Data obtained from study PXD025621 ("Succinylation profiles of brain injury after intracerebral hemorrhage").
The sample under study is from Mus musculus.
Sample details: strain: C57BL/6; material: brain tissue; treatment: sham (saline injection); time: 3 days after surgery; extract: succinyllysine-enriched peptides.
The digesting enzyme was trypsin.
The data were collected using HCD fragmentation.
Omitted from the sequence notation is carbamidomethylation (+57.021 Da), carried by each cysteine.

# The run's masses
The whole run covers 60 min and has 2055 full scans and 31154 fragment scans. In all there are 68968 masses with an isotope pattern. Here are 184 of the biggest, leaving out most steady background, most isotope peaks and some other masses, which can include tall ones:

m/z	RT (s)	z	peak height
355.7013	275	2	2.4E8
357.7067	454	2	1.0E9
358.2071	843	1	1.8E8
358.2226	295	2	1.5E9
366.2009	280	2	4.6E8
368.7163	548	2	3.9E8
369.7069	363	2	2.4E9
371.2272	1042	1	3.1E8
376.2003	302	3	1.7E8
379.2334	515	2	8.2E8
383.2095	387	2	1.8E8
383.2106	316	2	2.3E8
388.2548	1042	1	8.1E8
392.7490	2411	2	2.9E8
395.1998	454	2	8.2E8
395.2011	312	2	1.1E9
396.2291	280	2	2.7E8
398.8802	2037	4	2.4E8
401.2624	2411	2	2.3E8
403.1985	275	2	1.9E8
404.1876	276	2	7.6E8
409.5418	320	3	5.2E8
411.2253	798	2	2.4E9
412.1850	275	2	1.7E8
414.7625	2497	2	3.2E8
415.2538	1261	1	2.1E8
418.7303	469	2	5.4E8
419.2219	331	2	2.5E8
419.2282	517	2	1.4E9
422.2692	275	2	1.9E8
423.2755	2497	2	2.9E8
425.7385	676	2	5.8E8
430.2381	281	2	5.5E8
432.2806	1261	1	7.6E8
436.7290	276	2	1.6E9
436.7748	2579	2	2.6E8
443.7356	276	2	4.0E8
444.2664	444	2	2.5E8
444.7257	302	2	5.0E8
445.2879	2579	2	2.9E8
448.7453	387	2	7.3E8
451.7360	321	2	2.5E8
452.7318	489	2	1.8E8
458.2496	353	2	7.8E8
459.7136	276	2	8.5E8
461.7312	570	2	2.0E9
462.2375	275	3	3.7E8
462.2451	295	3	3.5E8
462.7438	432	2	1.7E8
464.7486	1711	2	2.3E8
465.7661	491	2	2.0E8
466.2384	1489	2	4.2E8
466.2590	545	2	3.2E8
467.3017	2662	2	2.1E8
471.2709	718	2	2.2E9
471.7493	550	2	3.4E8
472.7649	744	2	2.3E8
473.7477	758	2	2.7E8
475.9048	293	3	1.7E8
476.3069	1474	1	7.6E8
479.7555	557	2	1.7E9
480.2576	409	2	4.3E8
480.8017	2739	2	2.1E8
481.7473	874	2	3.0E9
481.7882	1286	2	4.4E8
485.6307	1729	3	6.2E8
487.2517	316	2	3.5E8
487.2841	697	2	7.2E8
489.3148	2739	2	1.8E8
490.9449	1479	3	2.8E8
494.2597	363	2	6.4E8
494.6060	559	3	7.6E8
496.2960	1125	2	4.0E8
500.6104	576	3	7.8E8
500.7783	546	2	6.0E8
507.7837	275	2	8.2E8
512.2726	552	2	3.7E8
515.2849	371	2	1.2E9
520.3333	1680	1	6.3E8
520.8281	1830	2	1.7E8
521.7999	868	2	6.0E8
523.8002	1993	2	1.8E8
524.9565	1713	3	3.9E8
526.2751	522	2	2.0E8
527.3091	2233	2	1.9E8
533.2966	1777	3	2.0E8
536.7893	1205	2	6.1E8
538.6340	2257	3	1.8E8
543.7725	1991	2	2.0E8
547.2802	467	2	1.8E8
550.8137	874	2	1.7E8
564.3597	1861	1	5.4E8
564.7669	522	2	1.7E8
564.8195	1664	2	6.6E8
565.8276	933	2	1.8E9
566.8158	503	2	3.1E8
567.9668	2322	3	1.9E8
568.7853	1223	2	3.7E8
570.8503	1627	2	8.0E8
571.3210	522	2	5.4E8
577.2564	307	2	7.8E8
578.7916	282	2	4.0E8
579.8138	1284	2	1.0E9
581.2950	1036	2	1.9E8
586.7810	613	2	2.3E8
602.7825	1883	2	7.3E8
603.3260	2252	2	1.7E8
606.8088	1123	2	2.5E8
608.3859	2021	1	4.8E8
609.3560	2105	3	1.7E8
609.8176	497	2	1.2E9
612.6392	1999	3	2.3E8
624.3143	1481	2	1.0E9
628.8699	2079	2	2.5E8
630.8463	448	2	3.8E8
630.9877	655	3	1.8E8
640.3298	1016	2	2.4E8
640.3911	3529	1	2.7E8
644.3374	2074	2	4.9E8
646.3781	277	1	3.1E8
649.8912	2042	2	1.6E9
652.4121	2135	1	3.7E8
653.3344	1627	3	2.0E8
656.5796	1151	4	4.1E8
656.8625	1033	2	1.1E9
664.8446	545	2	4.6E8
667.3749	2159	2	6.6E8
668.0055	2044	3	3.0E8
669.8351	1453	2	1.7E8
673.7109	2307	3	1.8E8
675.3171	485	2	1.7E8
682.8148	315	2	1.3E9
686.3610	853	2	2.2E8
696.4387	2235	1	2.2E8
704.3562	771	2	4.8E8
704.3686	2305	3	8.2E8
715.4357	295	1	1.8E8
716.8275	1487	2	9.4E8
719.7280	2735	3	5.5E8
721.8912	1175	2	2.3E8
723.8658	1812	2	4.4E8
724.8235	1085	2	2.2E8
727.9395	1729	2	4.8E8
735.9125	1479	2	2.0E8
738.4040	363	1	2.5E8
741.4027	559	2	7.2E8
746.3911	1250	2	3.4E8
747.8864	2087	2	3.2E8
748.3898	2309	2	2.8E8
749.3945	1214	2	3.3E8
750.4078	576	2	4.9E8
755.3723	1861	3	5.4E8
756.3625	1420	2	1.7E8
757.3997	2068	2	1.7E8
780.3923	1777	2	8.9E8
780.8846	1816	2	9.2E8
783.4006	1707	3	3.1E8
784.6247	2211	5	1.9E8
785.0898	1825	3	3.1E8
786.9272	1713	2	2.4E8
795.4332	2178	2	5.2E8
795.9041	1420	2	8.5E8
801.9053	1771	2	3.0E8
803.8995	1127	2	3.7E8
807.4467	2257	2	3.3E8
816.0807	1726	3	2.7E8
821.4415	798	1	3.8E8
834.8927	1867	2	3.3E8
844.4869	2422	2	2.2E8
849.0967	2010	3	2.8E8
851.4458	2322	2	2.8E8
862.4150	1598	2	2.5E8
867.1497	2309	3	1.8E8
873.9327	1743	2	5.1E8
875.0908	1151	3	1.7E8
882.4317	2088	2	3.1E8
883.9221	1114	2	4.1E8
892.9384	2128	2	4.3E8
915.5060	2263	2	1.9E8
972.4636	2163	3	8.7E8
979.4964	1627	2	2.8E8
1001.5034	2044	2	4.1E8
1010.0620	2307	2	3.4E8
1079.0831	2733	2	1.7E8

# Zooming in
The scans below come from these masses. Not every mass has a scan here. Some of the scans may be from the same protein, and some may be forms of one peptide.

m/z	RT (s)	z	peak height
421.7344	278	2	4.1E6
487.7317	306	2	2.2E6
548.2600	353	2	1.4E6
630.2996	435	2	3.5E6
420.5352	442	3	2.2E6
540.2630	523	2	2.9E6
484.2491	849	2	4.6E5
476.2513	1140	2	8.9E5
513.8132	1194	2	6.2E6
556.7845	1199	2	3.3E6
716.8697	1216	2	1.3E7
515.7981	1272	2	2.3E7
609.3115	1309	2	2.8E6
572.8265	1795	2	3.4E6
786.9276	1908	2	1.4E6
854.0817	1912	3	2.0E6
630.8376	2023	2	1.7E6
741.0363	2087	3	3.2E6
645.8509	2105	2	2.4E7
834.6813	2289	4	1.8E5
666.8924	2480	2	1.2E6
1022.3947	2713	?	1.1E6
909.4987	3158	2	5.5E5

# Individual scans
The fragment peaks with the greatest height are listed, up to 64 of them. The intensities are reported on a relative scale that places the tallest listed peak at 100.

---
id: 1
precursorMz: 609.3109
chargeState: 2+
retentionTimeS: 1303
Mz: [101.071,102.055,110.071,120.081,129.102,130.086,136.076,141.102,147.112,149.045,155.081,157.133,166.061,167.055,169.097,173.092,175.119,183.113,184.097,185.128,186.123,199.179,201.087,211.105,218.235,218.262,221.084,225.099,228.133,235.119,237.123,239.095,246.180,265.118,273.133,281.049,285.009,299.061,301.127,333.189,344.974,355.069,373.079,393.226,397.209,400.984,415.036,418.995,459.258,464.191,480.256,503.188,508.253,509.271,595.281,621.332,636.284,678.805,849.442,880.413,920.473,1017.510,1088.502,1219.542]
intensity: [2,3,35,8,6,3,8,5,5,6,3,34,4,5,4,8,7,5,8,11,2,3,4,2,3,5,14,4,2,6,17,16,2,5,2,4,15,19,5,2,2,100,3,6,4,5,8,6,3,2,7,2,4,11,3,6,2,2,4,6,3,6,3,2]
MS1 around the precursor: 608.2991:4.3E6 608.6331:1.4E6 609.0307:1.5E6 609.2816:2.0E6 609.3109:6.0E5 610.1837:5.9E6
Matched peaks: 175.119: y1 | 393.226: y3 | 508.253: y4 | 621.332: y5 | 849.442: y6 | 920.473: y7 | 509.271: y8++ | 201.087: b2 | 173.092: a2 | 102.055: immonium E | 120.081: immonium F
First choice: AEPAK(succ)IDAFR, high
From: Phosphoglycerate kinase 1 (Pgk1, P09411)

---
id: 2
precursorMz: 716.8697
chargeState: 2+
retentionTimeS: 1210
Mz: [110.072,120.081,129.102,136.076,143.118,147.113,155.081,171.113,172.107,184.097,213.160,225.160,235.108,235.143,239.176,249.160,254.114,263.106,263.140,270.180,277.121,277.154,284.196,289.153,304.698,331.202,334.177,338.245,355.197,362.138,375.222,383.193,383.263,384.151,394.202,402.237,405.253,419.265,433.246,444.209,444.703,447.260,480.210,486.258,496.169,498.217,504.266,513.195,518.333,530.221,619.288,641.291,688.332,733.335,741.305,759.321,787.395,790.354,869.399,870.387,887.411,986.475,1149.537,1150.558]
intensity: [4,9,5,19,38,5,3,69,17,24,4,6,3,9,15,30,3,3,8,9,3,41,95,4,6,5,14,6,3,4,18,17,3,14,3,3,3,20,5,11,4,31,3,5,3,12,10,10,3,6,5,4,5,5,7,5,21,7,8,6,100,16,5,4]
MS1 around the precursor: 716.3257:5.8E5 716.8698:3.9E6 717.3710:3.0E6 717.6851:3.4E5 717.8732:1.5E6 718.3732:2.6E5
Matched peaks: 147.113: y1 | 375.222: y2 | 504.266: y3 | 619.288: y4 | 733.335: y5 | 790.354: y6 | 887.411: y7 | 444.209: y7++ | 986.475: y8 | 1149.537: y9 | 171.113: b2 | 284.196: b3 | 447.260: b4 | 129.102: y1-H2O | 486.258: y3-H2O | 869.399: y7-H2O | 870.387: y7-NH3 | 143.118: a2 | 419.265: a4 | 155.081: int PG | 213.160: int VL | 235.143: int YV-CO | 249.160: int LY-CO | 263.140: int YV | 277.154: int LY | 384.151: int PGND | 513.195: int PGNDE | 741.305: int PGNDEK(succ) | 136.076: immonium Y
First choice: AVLYVPGNDEK(succ)K, very high
From: Citramalyl-CoA lyase, mitochondrial (Clybl, Q8R4N0)

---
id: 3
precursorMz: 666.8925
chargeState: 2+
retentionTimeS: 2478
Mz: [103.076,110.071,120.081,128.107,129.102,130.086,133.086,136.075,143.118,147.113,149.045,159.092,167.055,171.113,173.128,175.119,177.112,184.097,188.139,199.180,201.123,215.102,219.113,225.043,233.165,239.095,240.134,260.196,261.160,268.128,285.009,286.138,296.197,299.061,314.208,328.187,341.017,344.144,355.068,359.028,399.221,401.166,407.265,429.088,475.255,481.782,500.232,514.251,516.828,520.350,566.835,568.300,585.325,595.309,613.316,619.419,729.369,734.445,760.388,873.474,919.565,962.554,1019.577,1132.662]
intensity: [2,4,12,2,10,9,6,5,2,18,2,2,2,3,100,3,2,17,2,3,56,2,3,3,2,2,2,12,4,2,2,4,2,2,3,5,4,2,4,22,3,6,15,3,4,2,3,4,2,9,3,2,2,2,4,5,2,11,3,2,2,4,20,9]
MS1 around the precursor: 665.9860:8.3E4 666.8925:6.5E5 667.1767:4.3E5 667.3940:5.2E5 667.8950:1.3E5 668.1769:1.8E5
Matched peaks: 147.113: y1 | 260.196: y2 | 407.265: y3 | 520.350: y4 | 619.419: y5 | 734.445: y6 | 962.554: y7 | 481.782: y7++ | 1019.577: y8 | 1132.662: y9 | 566.835: y9++ | 201.123: b2 | 314.208: b3 | 129.102: y1-H2O | 130.086: y1-NH3 | 296.197: b3-H2O | 585.325: b10-NH3++ | 173.128: a2 | 143.118: int LG-CO | 171.113: int LG | 215.102: int DV | 233.165: int LF-CO | 261.160: int LF | 286.138: int GK(succ) | 328.187: int DVL | 344.144: int K(succ)D | 399.221: int LGK(succ) | 401.166: int GK(succ)D | 475.255: int DVLF | 500.232: int GK(succ)DV | 514.251: int LGK(succ)D | 120.081: immonium F
First choice: SLLGK(succ)DVLFLK, very high
From: Phosphoglycerate kinase 1 (Pgk1, P09411)

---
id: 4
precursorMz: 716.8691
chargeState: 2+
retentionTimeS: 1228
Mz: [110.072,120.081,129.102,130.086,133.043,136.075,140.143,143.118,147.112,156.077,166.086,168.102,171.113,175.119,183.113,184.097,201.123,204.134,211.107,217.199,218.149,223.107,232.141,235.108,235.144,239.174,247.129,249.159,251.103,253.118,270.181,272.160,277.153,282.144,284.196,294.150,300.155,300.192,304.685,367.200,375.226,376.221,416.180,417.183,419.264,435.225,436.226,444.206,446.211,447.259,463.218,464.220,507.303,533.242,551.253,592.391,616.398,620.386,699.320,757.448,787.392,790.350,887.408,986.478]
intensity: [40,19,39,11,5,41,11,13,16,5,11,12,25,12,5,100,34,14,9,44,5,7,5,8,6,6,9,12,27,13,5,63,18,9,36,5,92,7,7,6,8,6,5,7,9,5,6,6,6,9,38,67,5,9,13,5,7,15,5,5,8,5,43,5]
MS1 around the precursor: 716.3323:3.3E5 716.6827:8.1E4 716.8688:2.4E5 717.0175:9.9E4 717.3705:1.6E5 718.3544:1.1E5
The same precursor as scan 2 and at about the same time. The peaks in common include that scan's b3, b4, y1, y2, y6, y7, y7++ and y8.
Matched peaks: 147.112: y1 | 375.226: y2 | 790.350: y6 | 887.408: y7 | 444.206: y7++ | 986.478: y8 | 171.113: b2 | 284.196: b3 | 447.259: b4 | 129.102: y1-H2O | 130.086: y1-NH3 | 143.118: a2 | 419.264: a4 | 136.075: immonium Y
First choice: AVLYVPGNDEK(succ)K, very high
From: Citramalyl-CoA lyase, mitochondrial (Clybl, Q8R4N0)

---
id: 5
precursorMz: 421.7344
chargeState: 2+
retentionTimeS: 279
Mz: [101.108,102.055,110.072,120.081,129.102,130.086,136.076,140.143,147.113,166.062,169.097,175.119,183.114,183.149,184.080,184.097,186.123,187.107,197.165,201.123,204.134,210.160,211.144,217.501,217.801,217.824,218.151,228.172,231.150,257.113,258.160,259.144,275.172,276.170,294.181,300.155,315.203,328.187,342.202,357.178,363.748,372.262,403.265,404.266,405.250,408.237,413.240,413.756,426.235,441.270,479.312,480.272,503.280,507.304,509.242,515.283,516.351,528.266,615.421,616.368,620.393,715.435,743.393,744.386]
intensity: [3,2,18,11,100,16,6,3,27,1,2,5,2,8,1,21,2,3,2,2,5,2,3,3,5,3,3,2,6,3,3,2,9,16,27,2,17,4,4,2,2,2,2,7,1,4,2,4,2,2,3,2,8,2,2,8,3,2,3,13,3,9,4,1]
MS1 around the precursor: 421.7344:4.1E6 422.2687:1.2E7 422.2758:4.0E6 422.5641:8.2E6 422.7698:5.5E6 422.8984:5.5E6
Matched peaks: 147.113: y1 | 218.151: y2 | 315.203: y3 | 515.283: y5 | 743.393: y6 | 328.187: b2 | 528.266: b4 | 129.102: y1-H2O | 130.086: y1-NH3 | 201.123: y2-NH3 | 426.235: y4-H2O | 101.108: immonium K | 102.055: immonium E
First choice: VK(succ)AEPAK, very high
From: Phosphoglycerate kinase 1 (Pgk1, P09411)
Further peaks fit a co-eluting peptide: RPPGVLHCTTK [z=3] - 408.237: b4 | 507.304: b5 | 509.242: y4 | 620.393: b6

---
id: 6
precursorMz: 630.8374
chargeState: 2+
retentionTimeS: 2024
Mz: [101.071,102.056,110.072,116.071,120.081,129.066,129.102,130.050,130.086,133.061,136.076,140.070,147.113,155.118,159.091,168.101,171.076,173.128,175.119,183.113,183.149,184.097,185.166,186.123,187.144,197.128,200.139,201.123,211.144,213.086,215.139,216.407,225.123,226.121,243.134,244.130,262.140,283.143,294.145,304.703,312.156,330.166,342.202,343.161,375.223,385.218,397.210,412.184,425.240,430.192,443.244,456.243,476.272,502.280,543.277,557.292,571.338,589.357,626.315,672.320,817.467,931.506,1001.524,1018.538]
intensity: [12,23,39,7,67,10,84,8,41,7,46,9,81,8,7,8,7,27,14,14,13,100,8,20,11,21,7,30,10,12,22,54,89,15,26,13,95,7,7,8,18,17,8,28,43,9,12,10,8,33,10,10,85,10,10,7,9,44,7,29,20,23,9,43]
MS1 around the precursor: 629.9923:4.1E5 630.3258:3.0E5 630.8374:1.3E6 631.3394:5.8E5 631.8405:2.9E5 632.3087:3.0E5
Matched peaks: 147.113: y1 | 262.140: y2 | 375.223: y3 | 476.272: y4 | 589.357: y5 | 817.467: y6 | 931.506: y7 | 1018.538: y8 | 130.050: b1 | 243.134: b2 | 330.166: b3 | 672.320: b5 | 129.102: y1-H2O | 130.086: y1-NH3 | 244.130: y2-H2O | 225.123: b2-H2O | 312.156: b3-H2O | 102.056: a1 | 215.139: a2 | 173.128: int LS-CO | 183.113: int LS-H2O | 201.123: int LS | 342.202: int K(succ)L | 343.161: int NK(succ) | 412.184: int SNK(succ)-H2O | 430.192: int SNK(succ) | 456.243: int NK(succ)L | 543.277: int LSNK(succ) | 557.292: int NK(succ)LT
First choice: (ac)-SLSNK(succ)LTLDK, very high
From: Phosphoglycerate kinase 1 (Pgk1, P09411)

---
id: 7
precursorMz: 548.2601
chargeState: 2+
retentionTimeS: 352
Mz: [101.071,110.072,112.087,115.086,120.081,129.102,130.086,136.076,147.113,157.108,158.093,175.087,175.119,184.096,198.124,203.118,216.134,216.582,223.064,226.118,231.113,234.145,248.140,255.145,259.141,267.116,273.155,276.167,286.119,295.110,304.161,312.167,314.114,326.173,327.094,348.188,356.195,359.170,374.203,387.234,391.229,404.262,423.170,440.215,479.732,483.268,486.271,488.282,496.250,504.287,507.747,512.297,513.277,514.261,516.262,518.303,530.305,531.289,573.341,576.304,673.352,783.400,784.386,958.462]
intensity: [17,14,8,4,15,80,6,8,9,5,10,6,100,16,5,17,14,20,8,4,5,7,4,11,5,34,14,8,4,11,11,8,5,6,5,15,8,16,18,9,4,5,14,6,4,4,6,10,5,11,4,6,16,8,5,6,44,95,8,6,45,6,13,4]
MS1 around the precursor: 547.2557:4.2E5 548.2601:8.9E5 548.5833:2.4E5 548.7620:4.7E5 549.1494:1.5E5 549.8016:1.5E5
Matched peaks: 147.113: y1 | 234.145: y2 | 348.188: y3 | 576.304: y4 | 673.352: y5 | 295.110: b2 | 423.170: b3 | 129.102: y1-H2O | 130.086: y1-NH3 | 216.134: y2-H2O | 783.400: y6-H2O | 784.386: y6-NH3 | 231.113: b2-CH4SO | 359.170: b3-CH4SO | 267.116: a2 | 516.262: precursor-CH4SO++ | 440.215: int PK(succ)N | 101.071: immonium Q | 120.081: immonium F
First choice: M(ox)FQPK(succ)NSK, very high
From: Methylmalonyl-CoA mutase, mitochondrial (Mmut, P16332)

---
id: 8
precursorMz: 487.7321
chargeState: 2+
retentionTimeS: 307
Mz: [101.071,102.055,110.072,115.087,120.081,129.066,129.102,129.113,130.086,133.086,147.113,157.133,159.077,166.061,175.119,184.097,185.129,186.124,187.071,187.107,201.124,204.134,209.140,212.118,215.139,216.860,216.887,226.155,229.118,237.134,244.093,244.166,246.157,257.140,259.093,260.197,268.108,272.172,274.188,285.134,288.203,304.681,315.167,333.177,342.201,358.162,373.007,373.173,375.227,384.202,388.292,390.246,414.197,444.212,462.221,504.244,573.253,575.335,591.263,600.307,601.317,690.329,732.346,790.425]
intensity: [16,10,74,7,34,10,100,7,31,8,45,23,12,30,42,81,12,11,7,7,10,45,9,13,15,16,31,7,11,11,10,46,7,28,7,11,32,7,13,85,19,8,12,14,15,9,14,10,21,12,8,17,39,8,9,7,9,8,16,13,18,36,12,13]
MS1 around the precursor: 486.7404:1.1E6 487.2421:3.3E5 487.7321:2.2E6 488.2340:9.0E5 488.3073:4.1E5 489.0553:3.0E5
Matched peaks: 147.113: y1 | 204.134: y2 | 333.177: y3 | 462.221: y4 | 591.263: y5 | 690.329: y6 | 414.197: y7++ | 285.134: b2 | 384.202: b3 | 129.102: y1-H2O | 130.086: y1-NH3 | 186.124: y2-H2O | 187.107: y2-NH3 | 315.167: y3-H2O | 444.212: y4-H2O | 573.253: y5-H2O | 257.140: a2 | 358.162: int VEE | 102.055: immonium E | 110.072: immonium H | 120.081: immonium F
First choice: FHVEEEGK, very high
From: Phosphoglycerate kinase 1 (Pgk1, P09411) (or a close relative)

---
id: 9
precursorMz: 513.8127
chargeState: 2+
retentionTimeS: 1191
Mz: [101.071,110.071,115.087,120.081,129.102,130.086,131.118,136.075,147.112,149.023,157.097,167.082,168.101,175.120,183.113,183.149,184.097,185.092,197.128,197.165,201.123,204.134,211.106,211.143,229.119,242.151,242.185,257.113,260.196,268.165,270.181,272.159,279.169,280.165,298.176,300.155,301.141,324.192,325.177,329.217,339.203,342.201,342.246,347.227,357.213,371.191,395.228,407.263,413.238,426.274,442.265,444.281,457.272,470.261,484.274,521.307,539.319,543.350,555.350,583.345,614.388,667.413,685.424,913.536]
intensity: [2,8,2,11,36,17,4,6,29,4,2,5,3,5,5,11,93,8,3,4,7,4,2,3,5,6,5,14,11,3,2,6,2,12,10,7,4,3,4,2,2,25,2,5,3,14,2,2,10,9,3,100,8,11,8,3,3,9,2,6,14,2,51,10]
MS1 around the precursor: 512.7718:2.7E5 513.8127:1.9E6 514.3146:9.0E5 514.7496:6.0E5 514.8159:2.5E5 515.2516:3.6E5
Matched peaks: 147.112: y1 | 260.196: y2 | 347.227: y3 | 444.281: y4 | 543.350: y5 | 614.388: y6 | 685.424: y7 | 913.536: y8 | 457.272: y8++ | 342.201: b2 | 413.238: b3 | 484.274: b4 | 583.345: b5 | 129.102: y1-H2O | 130.086: y1-NH3 | 242.185: y2-H2O | 329.217: y3-H2O | 426.274: y4-H2O | 667.413: y7-H2O | 324.192: b2-H2O | 325.177: b2-NH3 | 395.228: b3-H2O | 555.350: a5 | 157.097: int PS-CO | 167.082: int PS-H2O | 183.113: int SI-H2O | 185.092: int PS | 197.128: int VP | 201.123: int SI | 242.151: int AAV | 268.165: int AVP | 272.159: int K(succ)A-CO | 280.165: int PSI-H2O | 298.176: int PSI | 300.155: int K(succ)A | 339.203: int AAVP | 371.191: int K(succ)AA | 470.261: int K(succ)AAV
First choice: IK(succ)AAVPSIK, very high
From: Phosphoglycerate kinase 1 (Pgk1, P09411)

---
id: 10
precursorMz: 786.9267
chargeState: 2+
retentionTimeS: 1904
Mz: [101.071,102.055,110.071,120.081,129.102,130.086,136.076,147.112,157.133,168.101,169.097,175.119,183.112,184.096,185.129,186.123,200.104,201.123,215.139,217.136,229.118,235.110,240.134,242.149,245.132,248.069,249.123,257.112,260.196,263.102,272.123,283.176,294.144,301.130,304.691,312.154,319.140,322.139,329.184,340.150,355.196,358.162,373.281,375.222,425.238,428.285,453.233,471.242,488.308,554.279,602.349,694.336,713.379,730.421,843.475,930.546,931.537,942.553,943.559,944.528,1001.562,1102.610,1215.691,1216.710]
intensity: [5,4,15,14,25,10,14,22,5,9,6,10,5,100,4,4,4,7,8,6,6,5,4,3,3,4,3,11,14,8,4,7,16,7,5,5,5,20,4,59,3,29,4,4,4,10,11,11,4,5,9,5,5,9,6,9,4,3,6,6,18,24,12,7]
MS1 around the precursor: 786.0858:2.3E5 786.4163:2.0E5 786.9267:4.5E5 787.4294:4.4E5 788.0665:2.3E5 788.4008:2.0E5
Matched peaks: 147.112: y1 | 260.196: y2 | 373.281: y3 | 488.308: y4 | 602.349: y5 | 944.528: y8 | 1001.562: y9 | 1102.610: y10 | 1215.691: y11 | 358.162: b2 | 471.242: b3 | 129.102: y1-H2O | 130.086: y1-NH3 | 713.379: y6-NH3 | 340.150: b2-H2O | 453.233: b3-H2O | 554.279: b4-H2O | 102.055: a1 | 101.071: immonium Q
First choice: EK(succ)LTGTIQNDILK, very high
From: Methylmalonyl-CoA mutase, mitochondrial (Mmut, P16332)

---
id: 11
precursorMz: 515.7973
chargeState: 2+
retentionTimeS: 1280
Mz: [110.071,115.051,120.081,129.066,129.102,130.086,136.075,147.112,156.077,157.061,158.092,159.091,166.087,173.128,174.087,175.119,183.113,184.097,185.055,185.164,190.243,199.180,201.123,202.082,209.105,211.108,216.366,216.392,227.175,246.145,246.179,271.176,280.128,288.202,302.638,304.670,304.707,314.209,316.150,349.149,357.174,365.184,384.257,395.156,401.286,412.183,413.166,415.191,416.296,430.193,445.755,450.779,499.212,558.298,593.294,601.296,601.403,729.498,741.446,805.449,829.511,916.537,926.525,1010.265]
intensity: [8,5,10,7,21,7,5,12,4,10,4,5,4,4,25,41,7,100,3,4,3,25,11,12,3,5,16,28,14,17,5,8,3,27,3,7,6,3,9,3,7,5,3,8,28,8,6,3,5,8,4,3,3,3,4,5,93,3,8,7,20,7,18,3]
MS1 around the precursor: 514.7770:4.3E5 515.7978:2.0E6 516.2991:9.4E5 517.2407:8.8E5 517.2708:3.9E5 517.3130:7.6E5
Matched peaks: 175.119: y1 | 288.202: y2 | 401.286: y3 | 601.403: y5 | 829.511: y6 | 916.537: y7 | 202.082: b2 | 430.193: b3 | 158.092: y1-NH3 | 271.176: y2-NH3 | 384.257: y3-NH3 | 185.055: b2-NH3 | 412.183: b3-H2O | 413.166: b3-NH3 | 499.212: b4-H2O | 174.087: a2 | 314.209: int SLL
First choice: NSK(succ)SLLLR, very high
From: Methylmalonyl-CoA mutase, mitochondrial (Mmut, P16332)

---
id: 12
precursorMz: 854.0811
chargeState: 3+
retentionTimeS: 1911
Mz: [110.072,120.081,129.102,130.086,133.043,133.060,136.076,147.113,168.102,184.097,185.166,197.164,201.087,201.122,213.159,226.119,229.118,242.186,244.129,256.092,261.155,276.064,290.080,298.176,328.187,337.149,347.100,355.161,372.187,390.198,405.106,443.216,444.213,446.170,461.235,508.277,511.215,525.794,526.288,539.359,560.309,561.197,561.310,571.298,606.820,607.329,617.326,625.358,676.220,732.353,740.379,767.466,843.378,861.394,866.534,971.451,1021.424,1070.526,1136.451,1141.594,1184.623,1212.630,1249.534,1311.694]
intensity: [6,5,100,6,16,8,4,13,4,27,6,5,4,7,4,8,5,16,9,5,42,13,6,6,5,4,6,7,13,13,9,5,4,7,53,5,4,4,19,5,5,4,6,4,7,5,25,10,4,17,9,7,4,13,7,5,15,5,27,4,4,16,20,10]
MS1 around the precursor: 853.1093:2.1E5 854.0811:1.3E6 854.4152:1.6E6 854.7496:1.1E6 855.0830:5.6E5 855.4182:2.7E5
Matched peaks: 147.113: y1 | 261.155: y2 | 390.198: y3 | 461.235: y4 | 560.309: y5 | 617.326: y6 | 732.353: y7 | 861.394: y8 | 1021.424: y9 | 511.215: y9++ | 1136.451: y10 | 1249.534: y11 | 242.186: b2 | 539.359: b5 | 767.466: b6 | 866.534: b7 | 1141.594: b9 | 571.298: b9++ | 1212.630: b10 | 606.820: b10++ | 1311.694: b11 | 129.102: y1-H2O | 130.086: y1-NH3 | 244.129: y2-NH3 | 372.187: y3-H2O | 444.213: y4-NH3 | 843.378: y8-H2O | 185.166: int VL-CO | 201.087: int AE | 201.122: int SL | 213.159: int VL | 229.118: int LD | 276.064: int DC | 290.080: int CE | 298.176: int IPS | 328.187: int K(succ)V | 347.100: int DCA | 405.106: int DCE | 443.216: int K(succ)VD | 446.170: int VDCA | 526.288: int PSLK(succ) | 625.358: int PSLK(succ)V | 740.379: int PSLK(succ)VD | 133.043: immonium C(cam)
First choice: KIPSLK(succ)VDCAVLDCEDGVAENK, high
From: Citramalyl-CoA lyase, mitochondrial (Clybl, Q8R4N0)

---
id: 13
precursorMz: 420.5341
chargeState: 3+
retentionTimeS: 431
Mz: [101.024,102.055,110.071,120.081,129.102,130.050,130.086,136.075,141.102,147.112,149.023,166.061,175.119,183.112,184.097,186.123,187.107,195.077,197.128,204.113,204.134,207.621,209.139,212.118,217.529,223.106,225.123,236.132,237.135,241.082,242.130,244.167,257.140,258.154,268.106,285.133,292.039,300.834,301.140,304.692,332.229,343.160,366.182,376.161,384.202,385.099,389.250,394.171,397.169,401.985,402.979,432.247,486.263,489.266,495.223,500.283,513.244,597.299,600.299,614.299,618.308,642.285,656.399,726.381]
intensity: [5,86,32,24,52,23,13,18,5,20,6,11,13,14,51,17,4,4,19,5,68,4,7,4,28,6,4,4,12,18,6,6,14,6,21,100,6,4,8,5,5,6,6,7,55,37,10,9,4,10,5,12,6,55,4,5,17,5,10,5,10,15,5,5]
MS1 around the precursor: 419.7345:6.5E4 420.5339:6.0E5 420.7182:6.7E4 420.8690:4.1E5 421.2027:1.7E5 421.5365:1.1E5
Against scan 8, this peptide measures about 285.13 Da heavier. The peaks in common include scan 8's b2, b3, y1 and y2. Moved by the same mass: that scan's y3 to 618.308 (y5 here).
Matched peaks: 147.112: y1 | 204.134: y2 | 432.247: y3 | 489.266: y4 | 618.308: y5 | 285.133: b2 | 384.202: b3 | 513.244: b4 | 642.285: b5 | 129.102: y1-H2O | 130.086: y1-NH3 | 186.123: y2-H2O | 187.107: y2-NH3 | 600.299: y5-H2O | 257.140: a2 | 209.139: int HV-CO | 237.135: int HV | 343.160: int GK(succ)G | 102.055: immonium E | 110.071: immonium H | 120.081: immonium F
First choice: FHVEEEGK(succ)GK, very high
From: Phosphoglycerate kinase 1 (Pgk1, P09411) (or a close relative)

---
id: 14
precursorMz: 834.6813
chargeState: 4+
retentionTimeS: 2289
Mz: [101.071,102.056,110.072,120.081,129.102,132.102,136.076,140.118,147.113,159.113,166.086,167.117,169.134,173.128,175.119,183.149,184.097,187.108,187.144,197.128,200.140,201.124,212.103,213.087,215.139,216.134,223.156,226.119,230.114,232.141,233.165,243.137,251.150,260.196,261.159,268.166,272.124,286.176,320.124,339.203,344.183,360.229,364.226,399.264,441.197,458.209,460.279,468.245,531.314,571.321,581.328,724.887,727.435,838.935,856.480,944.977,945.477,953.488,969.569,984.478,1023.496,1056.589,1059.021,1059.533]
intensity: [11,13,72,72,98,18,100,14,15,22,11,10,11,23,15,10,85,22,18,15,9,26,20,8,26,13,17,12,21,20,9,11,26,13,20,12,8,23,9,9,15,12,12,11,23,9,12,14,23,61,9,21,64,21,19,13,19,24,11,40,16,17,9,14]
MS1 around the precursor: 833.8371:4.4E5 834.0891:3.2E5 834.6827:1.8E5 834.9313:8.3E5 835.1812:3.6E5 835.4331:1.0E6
Matched peaks: 147.113: y1 | 260.196: y2 | 460.279: y4 | 531.314: y5 | 727.435: y7 | 364.226: y7++ | 856.480: y8 | 969.569: y9 | 1056.589: y10 | 187.108: b2 | 286.176: b3 | 399.264: b4 | 724.887: b14++ | 838.935: b16++ | 944.977: b18++ | 1059.021: b19++ | 129.102: y1-H2O | 268.166: b3-H2O | 159.113: a2 | 272.124: int DGV | 339.203: int PVAA | 441.197: int PDK(succ) | 468.245: int PVAAE | 581.328: int PVAAEL | 102.056: immonium E | 110.072: immonium H | 136.076: immonium Y | 945.477: b18++ M+1
First choice: SVVLMSHLGRPDGVPMPDK(succ)YSLEPVAAELK, very high
From: Phosphoglycerate kinase 1 (Pgk1, P09411)

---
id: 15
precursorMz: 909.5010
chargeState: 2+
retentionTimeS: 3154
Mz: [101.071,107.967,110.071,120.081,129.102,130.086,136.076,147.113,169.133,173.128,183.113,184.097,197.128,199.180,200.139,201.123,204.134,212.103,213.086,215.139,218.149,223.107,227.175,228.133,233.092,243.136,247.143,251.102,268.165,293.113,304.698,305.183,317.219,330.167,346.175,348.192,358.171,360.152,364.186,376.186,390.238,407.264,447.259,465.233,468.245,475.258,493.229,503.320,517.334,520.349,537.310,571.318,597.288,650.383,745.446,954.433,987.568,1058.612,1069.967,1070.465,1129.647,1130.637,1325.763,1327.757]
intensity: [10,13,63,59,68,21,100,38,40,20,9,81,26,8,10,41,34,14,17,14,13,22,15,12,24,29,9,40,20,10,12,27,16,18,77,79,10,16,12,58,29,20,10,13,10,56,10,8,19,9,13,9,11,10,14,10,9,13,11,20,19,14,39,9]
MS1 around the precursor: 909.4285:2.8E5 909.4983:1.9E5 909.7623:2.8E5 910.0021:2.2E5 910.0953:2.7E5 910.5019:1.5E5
Matched peaks: 147.113: y1 | 204.134: y2 | 317.219: y3 | 517.334: y5 | 745.446: y6 | 987.568: y8 | 1058.612: y9 | 1129.647: y10 | 1325.763: y12 | 251.102: b2 | 364.186: b3 | 493.229: b4 | 129.102: y1-H2O | 130.086: y1-NH3 | 233.092: b2-H2O | 346.175: b3-H2O | 223.107: a2 | 465.233: a4 | 268.165: int PVA | 330.167: int SLE | 468.245: int PVAAE | 136.076: immonium Y
First choice: YSLEPVAAELK(succ)SLLGK, very high
From: Phosphoglycerate kinase 1 (Pgk1, P09411)

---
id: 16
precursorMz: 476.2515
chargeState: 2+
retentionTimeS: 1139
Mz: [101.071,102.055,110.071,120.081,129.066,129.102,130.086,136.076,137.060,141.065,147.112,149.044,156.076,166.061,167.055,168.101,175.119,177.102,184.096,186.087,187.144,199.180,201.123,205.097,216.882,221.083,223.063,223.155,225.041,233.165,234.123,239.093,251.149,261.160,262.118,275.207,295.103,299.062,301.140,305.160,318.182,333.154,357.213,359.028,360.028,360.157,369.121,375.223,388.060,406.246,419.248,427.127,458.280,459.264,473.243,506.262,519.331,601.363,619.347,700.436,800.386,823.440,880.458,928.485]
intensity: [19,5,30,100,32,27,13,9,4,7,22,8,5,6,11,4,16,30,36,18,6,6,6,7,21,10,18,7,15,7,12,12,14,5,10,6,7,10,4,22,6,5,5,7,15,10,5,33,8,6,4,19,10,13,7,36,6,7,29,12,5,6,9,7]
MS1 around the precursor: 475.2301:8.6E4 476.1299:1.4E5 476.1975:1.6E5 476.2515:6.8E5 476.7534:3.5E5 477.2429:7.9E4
Matched peaks: 147.112: y1 | 375.223: y2 | 506.262: y3 | 619.347: y4 | 823.440: y6 | 880.458: y7 | 129.066: b2 | 186.087: b3 | 333.154: b4 | 129.102: y1-H2O | 130.086: y1-NH3 | 357.213: y2-H2O | 101.071: a2 | 305.160: a4 | 262.118: int GGF | 318.182: int GFL | 473.243: int LMK(succ) | 120.081: immonium F
First choice: AGGFLMK(succ)K, very high
From: Phosphoglycerate kinase 1 (Pgk1, P09411)

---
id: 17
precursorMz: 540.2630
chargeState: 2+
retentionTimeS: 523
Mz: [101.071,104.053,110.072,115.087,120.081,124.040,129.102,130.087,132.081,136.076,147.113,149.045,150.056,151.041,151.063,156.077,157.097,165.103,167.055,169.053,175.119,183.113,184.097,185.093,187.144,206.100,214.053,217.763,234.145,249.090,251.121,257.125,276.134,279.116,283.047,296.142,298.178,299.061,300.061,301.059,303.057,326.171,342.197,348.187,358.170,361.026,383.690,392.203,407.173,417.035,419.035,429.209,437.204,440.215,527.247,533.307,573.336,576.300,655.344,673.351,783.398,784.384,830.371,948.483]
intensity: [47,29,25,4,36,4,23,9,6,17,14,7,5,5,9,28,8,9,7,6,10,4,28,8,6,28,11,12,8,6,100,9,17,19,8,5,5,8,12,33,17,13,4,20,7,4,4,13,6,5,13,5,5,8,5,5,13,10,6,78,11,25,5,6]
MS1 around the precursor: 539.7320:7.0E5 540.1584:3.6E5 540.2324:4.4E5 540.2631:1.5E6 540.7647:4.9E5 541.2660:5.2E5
Against scan 7, the neutral mass is about 15.99 Da lighter. Shared peaks include that scan's y1, y2, y3, y4 and y5. Shifted by that mass: that scan's b2 to 279.116, b3 to 407.173.
Matched peaks: 147.113: y1 | 234.145: y2 | 348.187: y3 | 576.300: y4 | 673.351: y5 | 948.483: y7 | 279.116: b2 | 407.173: b3 | 129.102: y1-H2O | 130.087: y1-NH3 | 655.344: y5-H2O | 783.398: y6-H2O | 784.384: y6-NH3 | 392.203: y6-H2O++ | 251.121: a2 | 276.134: int FQ | 298.178: int PK(succ)-CO | 326.171: int PK(succ) | 440.215: int PK(succ)N | 527.247: int PK(succ)NS | 101.071: immonium Q | 104.053: immonium M | 120.081: immonium F
First choice: MFQPK(succ)NSK, very high
From: Methylmalonyl-CoA mutase, mitochondrial (Mmut, P16332)

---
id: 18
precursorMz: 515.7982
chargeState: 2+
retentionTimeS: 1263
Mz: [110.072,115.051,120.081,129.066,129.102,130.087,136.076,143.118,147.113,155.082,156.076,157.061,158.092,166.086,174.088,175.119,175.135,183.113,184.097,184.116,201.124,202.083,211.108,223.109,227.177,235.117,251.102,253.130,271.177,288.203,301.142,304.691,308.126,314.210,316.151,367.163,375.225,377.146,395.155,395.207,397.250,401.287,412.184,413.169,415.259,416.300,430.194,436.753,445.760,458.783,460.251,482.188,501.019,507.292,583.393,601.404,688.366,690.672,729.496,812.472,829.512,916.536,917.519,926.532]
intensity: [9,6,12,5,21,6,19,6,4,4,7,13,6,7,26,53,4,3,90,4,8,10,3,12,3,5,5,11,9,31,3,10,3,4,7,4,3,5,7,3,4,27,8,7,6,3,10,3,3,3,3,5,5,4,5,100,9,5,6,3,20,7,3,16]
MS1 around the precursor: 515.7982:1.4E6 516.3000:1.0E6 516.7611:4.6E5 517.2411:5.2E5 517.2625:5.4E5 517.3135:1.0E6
Same precursor as scan 11 and at about the same time. The peaks in common include that scan's b2, b3, y1, y2, y3, y5 and y6.
Matched peaks: 175.119: y1 | 288.203: y2 | 401.287: y3 | 601.404: y5 | 829.512: y6 | 415.259: y6++ | 202.083: b2 | 430.194: b3 | 158.092: y1-NH3 | 271.177: y2-NH3 | 583.393: y5-H2O | 412.184: b3-H2O | 413.169: b3-NH3 | 174.088: a2 | 507.292: precursor-NH3++ | 183.113: int SL-H2O | 201.124: int SL | 227.177: int LL | 314.210: int SLL | 316.151: int SK(succ)
First choice: NSK(succ)SLLLR, very high
From: Methylmalonyl-CoA mutase, mitochondrial (Mmut, P16332)

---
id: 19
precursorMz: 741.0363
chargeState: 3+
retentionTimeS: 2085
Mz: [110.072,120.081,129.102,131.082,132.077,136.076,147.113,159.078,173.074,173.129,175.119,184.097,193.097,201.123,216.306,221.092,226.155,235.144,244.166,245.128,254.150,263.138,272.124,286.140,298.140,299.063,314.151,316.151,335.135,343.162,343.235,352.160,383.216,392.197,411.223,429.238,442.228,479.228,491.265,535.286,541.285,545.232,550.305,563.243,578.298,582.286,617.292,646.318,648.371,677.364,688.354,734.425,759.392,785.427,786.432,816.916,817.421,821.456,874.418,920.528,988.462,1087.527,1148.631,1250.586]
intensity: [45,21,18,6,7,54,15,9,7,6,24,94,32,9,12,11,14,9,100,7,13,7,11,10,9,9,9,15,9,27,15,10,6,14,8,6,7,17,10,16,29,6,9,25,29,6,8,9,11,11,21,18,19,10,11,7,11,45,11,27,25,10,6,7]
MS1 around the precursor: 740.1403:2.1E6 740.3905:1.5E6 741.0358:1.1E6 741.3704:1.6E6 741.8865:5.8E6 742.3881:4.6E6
Matched peaks: 175.119: y1 | 383.216: y3 | 541.285: y5 | 688.354: y6 | 759.392: y7 | 874.418: y8 | 988.462: y9 | 1087.527: y10 | 1250.586: y11 | 159.078: b2 | 617.292: y11-NH3++ | 254.150: b3-H2O | 131.082: a2 | 244.166: a3 | 272.124: int GDV | 286.140: int LGD | 411.223: int LSK(succ)-H2O | 429.238: int LSK(succ) | 110.072: immonium H | 120.081: immonium F | 136.076: immonium Y
First choice: ASLSK(succ)LGDVYVNDAFGTAHR, very high
From: Phosphoglycerate kinase 1 (Pgk1, P09411) (or a close relative)

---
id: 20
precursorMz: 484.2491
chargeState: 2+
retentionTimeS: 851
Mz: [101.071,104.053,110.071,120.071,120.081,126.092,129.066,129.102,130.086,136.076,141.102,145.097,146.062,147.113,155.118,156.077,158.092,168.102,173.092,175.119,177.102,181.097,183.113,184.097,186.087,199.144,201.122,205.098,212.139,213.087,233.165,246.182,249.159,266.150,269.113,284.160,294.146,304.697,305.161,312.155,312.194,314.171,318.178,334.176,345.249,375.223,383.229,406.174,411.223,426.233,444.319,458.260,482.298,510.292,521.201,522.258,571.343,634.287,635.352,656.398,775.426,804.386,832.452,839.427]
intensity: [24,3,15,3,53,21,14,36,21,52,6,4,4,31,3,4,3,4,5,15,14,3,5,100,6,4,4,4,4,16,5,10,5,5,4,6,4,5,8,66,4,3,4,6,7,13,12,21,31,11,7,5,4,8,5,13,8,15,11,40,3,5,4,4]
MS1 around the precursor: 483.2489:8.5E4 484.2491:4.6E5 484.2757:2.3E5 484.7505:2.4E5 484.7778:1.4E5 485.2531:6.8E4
Compared with scan 16, this peptide measures about 16.00 Da heavier. Recurring here: that scan's b2, b3, y1 and y2. Shifted by that mass: that scan's y3 to 522.258, y6 to 839.427.
Matched peaks: 147.113: y1 | 375.223: y2 | 522.258: y3 | 318.178: y4++ | 839.427: y6 | 129.066: b2 | 186.087: b3 | 129.102: y1-H2O | 130.086: y1-NH3 | 458.260: y3-CH4SO | 571.343: y4-CH4SO | 832.452: y7-CH4SO | 101.071: a2 | 158.092: a3 | 104.053: immonium M | 120.081: immonium F
First choice: AGGFLM(ox)K(succ)K, very high
From: Phosphoglycerate kinase 1 (Pgk1, P09411)

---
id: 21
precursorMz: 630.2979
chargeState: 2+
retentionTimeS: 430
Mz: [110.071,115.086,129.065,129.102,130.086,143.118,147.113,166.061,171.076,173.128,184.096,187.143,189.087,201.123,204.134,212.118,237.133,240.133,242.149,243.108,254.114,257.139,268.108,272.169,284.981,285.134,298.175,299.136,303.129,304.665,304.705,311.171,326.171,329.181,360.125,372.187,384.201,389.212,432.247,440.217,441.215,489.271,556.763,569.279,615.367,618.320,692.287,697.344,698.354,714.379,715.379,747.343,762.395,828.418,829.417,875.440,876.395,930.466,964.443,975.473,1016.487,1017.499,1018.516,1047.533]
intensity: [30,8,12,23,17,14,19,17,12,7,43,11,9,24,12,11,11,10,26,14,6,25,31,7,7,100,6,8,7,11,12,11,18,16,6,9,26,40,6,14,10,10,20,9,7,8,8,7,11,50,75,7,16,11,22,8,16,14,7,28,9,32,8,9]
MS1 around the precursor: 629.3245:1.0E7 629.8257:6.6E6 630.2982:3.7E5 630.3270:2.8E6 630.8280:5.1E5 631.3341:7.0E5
The same neutral mass as scan 13, at another charge and at about the same time. Shared peaks include scan 13's b2, b3, y1, y2, y3, y4 and y5.
Matched peaks: 147.113: y1 | 204.134: y2 | 432.247: y3 | 489.271: y4 | 618.320: y5 | 747.343: y6 | 876.395: y7 | 975.473: y8 | 556.763: y9++ | 285.134: b2 | 384.201: b3 | 129.102: y1-H2O | 130.086: y1-NH3 | 257.139: a2 | 110.071: immonium H
First choice: FHVEEEGK(succ)GK, very high
From: Phosphoglycerate kinase 1 (Pgk1, P09411) (or a close relative)

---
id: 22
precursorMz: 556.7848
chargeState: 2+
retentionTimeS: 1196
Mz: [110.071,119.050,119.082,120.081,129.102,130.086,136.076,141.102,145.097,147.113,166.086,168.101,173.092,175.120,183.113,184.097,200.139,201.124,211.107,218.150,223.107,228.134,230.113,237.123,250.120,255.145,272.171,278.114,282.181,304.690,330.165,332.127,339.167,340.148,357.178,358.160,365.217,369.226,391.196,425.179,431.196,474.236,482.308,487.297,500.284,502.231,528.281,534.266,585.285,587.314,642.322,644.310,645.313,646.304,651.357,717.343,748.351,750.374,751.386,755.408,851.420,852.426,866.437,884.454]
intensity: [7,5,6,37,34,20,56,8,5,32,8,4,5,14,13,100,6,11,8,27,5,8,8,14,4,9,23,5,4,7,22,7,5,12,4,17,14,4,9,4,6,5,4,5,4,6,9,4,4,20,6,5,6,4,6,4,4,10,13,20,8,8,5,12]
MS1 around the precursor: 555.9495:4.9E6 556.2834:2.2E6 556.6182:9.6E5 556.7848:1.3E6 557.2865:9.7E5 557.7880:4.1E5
Matched peaks: 147.113: y1 | 218.150: y2 | 365.217: y3 | 528.281: y4 | 642.322: y5 | 755.408: y6 | 884.454: y7 | 358.160: b2 | 585.285: b4 | 748.351: b5 | 129.102: y1-H2O | 130.086: y1-NH3 | 200.139: y2-H2O | 866.437: y7-H2O | 340.148: b2-H2O | 201.124: a1 | 330.165: a2 | 339.167: int ELN-H2O | 357.178: int ELN | 391.196: int LNY | 425.179: int NYF | 120.081: immonium F | 136.076: immonium Y
First choice: K(succ)ELNYFAK, very high
From: Phosphoglycerate kinase 1 (Pgk1, P09411)

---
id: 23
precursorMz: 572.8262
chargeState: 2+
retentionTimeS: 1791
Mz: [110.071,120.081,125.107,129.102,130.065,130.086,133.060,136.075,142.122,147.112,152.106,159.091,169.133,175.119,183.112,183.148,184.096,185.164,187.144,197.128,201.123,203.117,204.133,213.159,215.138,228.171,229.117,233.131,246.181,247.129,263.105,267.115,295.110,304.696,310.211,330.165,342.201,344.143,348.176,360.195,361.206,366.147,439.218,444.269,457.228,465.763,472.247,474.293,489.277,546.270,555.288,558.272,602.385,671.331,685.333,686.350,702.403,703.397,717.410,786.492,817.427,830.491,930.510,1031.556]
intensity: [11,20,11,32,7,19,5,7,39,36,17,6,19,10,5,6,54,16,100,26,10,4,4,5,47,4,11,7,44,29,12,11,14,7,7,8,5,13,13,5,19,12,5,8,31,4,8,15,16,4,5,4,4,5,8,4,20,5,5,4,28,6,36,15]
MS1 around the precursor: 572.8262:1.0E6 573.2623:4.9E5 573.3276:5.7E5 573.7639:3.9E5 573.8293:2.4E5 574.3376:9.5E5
Matched peaks: 147.112: y1 | 246.181: y2 | 361.206: y3 | 474.293: y4 | 702.403: y5 | 817.427: y6 | 930.510: y7 | 465.763: y7++ | 1031.556: y8 | 215.138: b2 | 129.102: y1-H2O | 130.086: y1-NH3 | 228.171: y2-H2O | 197.128: b2-H2O | 310.211: b3-H2O | 187.144: a2 | 201.123: int LD-CO | 229.117: int LD | 330.165: int TLD | 342.201: int K(succ)L | 344.143: int DK(succ) | 457.228: int LDK(succ) | 558.272: int TLDK(succ)
First choice: LTLDK(succ)LDVK, very high
From: Phosphoglycerate kinase 1 (Pgk1, P09411)

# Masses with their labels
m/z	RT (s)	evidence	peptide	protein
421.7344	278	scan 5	VK(succ)AEPAK	Pgk1
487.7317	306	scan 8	FHVEEEGK	Pgk1 (or a close relative)
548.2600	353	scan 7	M(ox)FQPK(succ)NSK	Mmut
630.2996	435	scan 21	FHVEEEGK(succ)GK	Pgk1 (or a close relative)
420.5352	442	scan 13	FHVEEEGK(succ)GK	Pgk1 (or a close relative)
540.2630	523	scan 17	MFQPK(succ)NSK	Mmut
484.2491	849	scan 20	AGGFLM(ox)K(succ)K	Pgk1
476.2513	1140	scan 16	AGGFLMK(succ)K	Pgk1
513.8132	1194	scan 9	IK(succ)AAVPSIK	Pgk1
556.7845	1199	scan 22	K(succ)ELNYFAK	Pgk1
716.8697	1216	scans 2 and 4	AVLYVPGNDEK(succ)K	Clybl
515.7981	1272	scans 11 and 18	NSK(succ)SLLLR	Mmut
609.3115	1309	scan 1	AEPAK(succ)IDAFR	Pgk1
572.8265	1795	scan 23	LTLDK(succ)LDVK	Pgk1
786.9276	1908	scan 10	EK(succ)LTGTIQNDILK	Mmut
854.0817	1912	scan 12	KIPSLK(succ)VDCAVLDCEDGVAENK	Clybl
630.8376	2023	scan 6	(ac)-SLSNK(succ)LTLDK	Pgk1
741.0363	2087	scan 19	ASLSK(succ)LGDVYVNDAFGTAHR	Pgk1 (or a close relative)
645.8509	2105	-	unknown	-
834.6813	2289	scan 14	SVVLMSHLGRPDGVPMPDK(succ)YSLEPVAAELK	Pgk1
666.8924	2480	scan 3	SLLGK(succ)DVLFLK	Pgk1
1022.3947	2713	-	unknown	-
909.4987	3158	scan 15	YSLEPVAAELK(succ)SLLGK	Pgk1

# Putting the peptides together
- Scans 1, 3, 5, 6, 8, 9, 13, 14, 15, 16, 19, 20, 21, 22 and 23: 13 peptides of Phosphoglycerate kinase 1 (Pgk1, P09411). These scans cover residues 2-15, 40-48, 57-97, 124-133, 140-171 and 185-199 of its 417 residues. 3 of the peptides could also come from a close relative.
- Scans 2, 4 and 12: 2 peptides of Citramalyl-CoA lyase, mitochondrial (Clybl, Q8R4N0). These scans cover residues 45-56 and 59-80 of its 338 residues.
- Scans 7, 10, 11, 17 and 18: 3 peptides of Methylmalonyl-CoA mutase, mitochondrial (Mmut, P16332). These scans cover residues 209-221 and 334-346 of its 748 residues.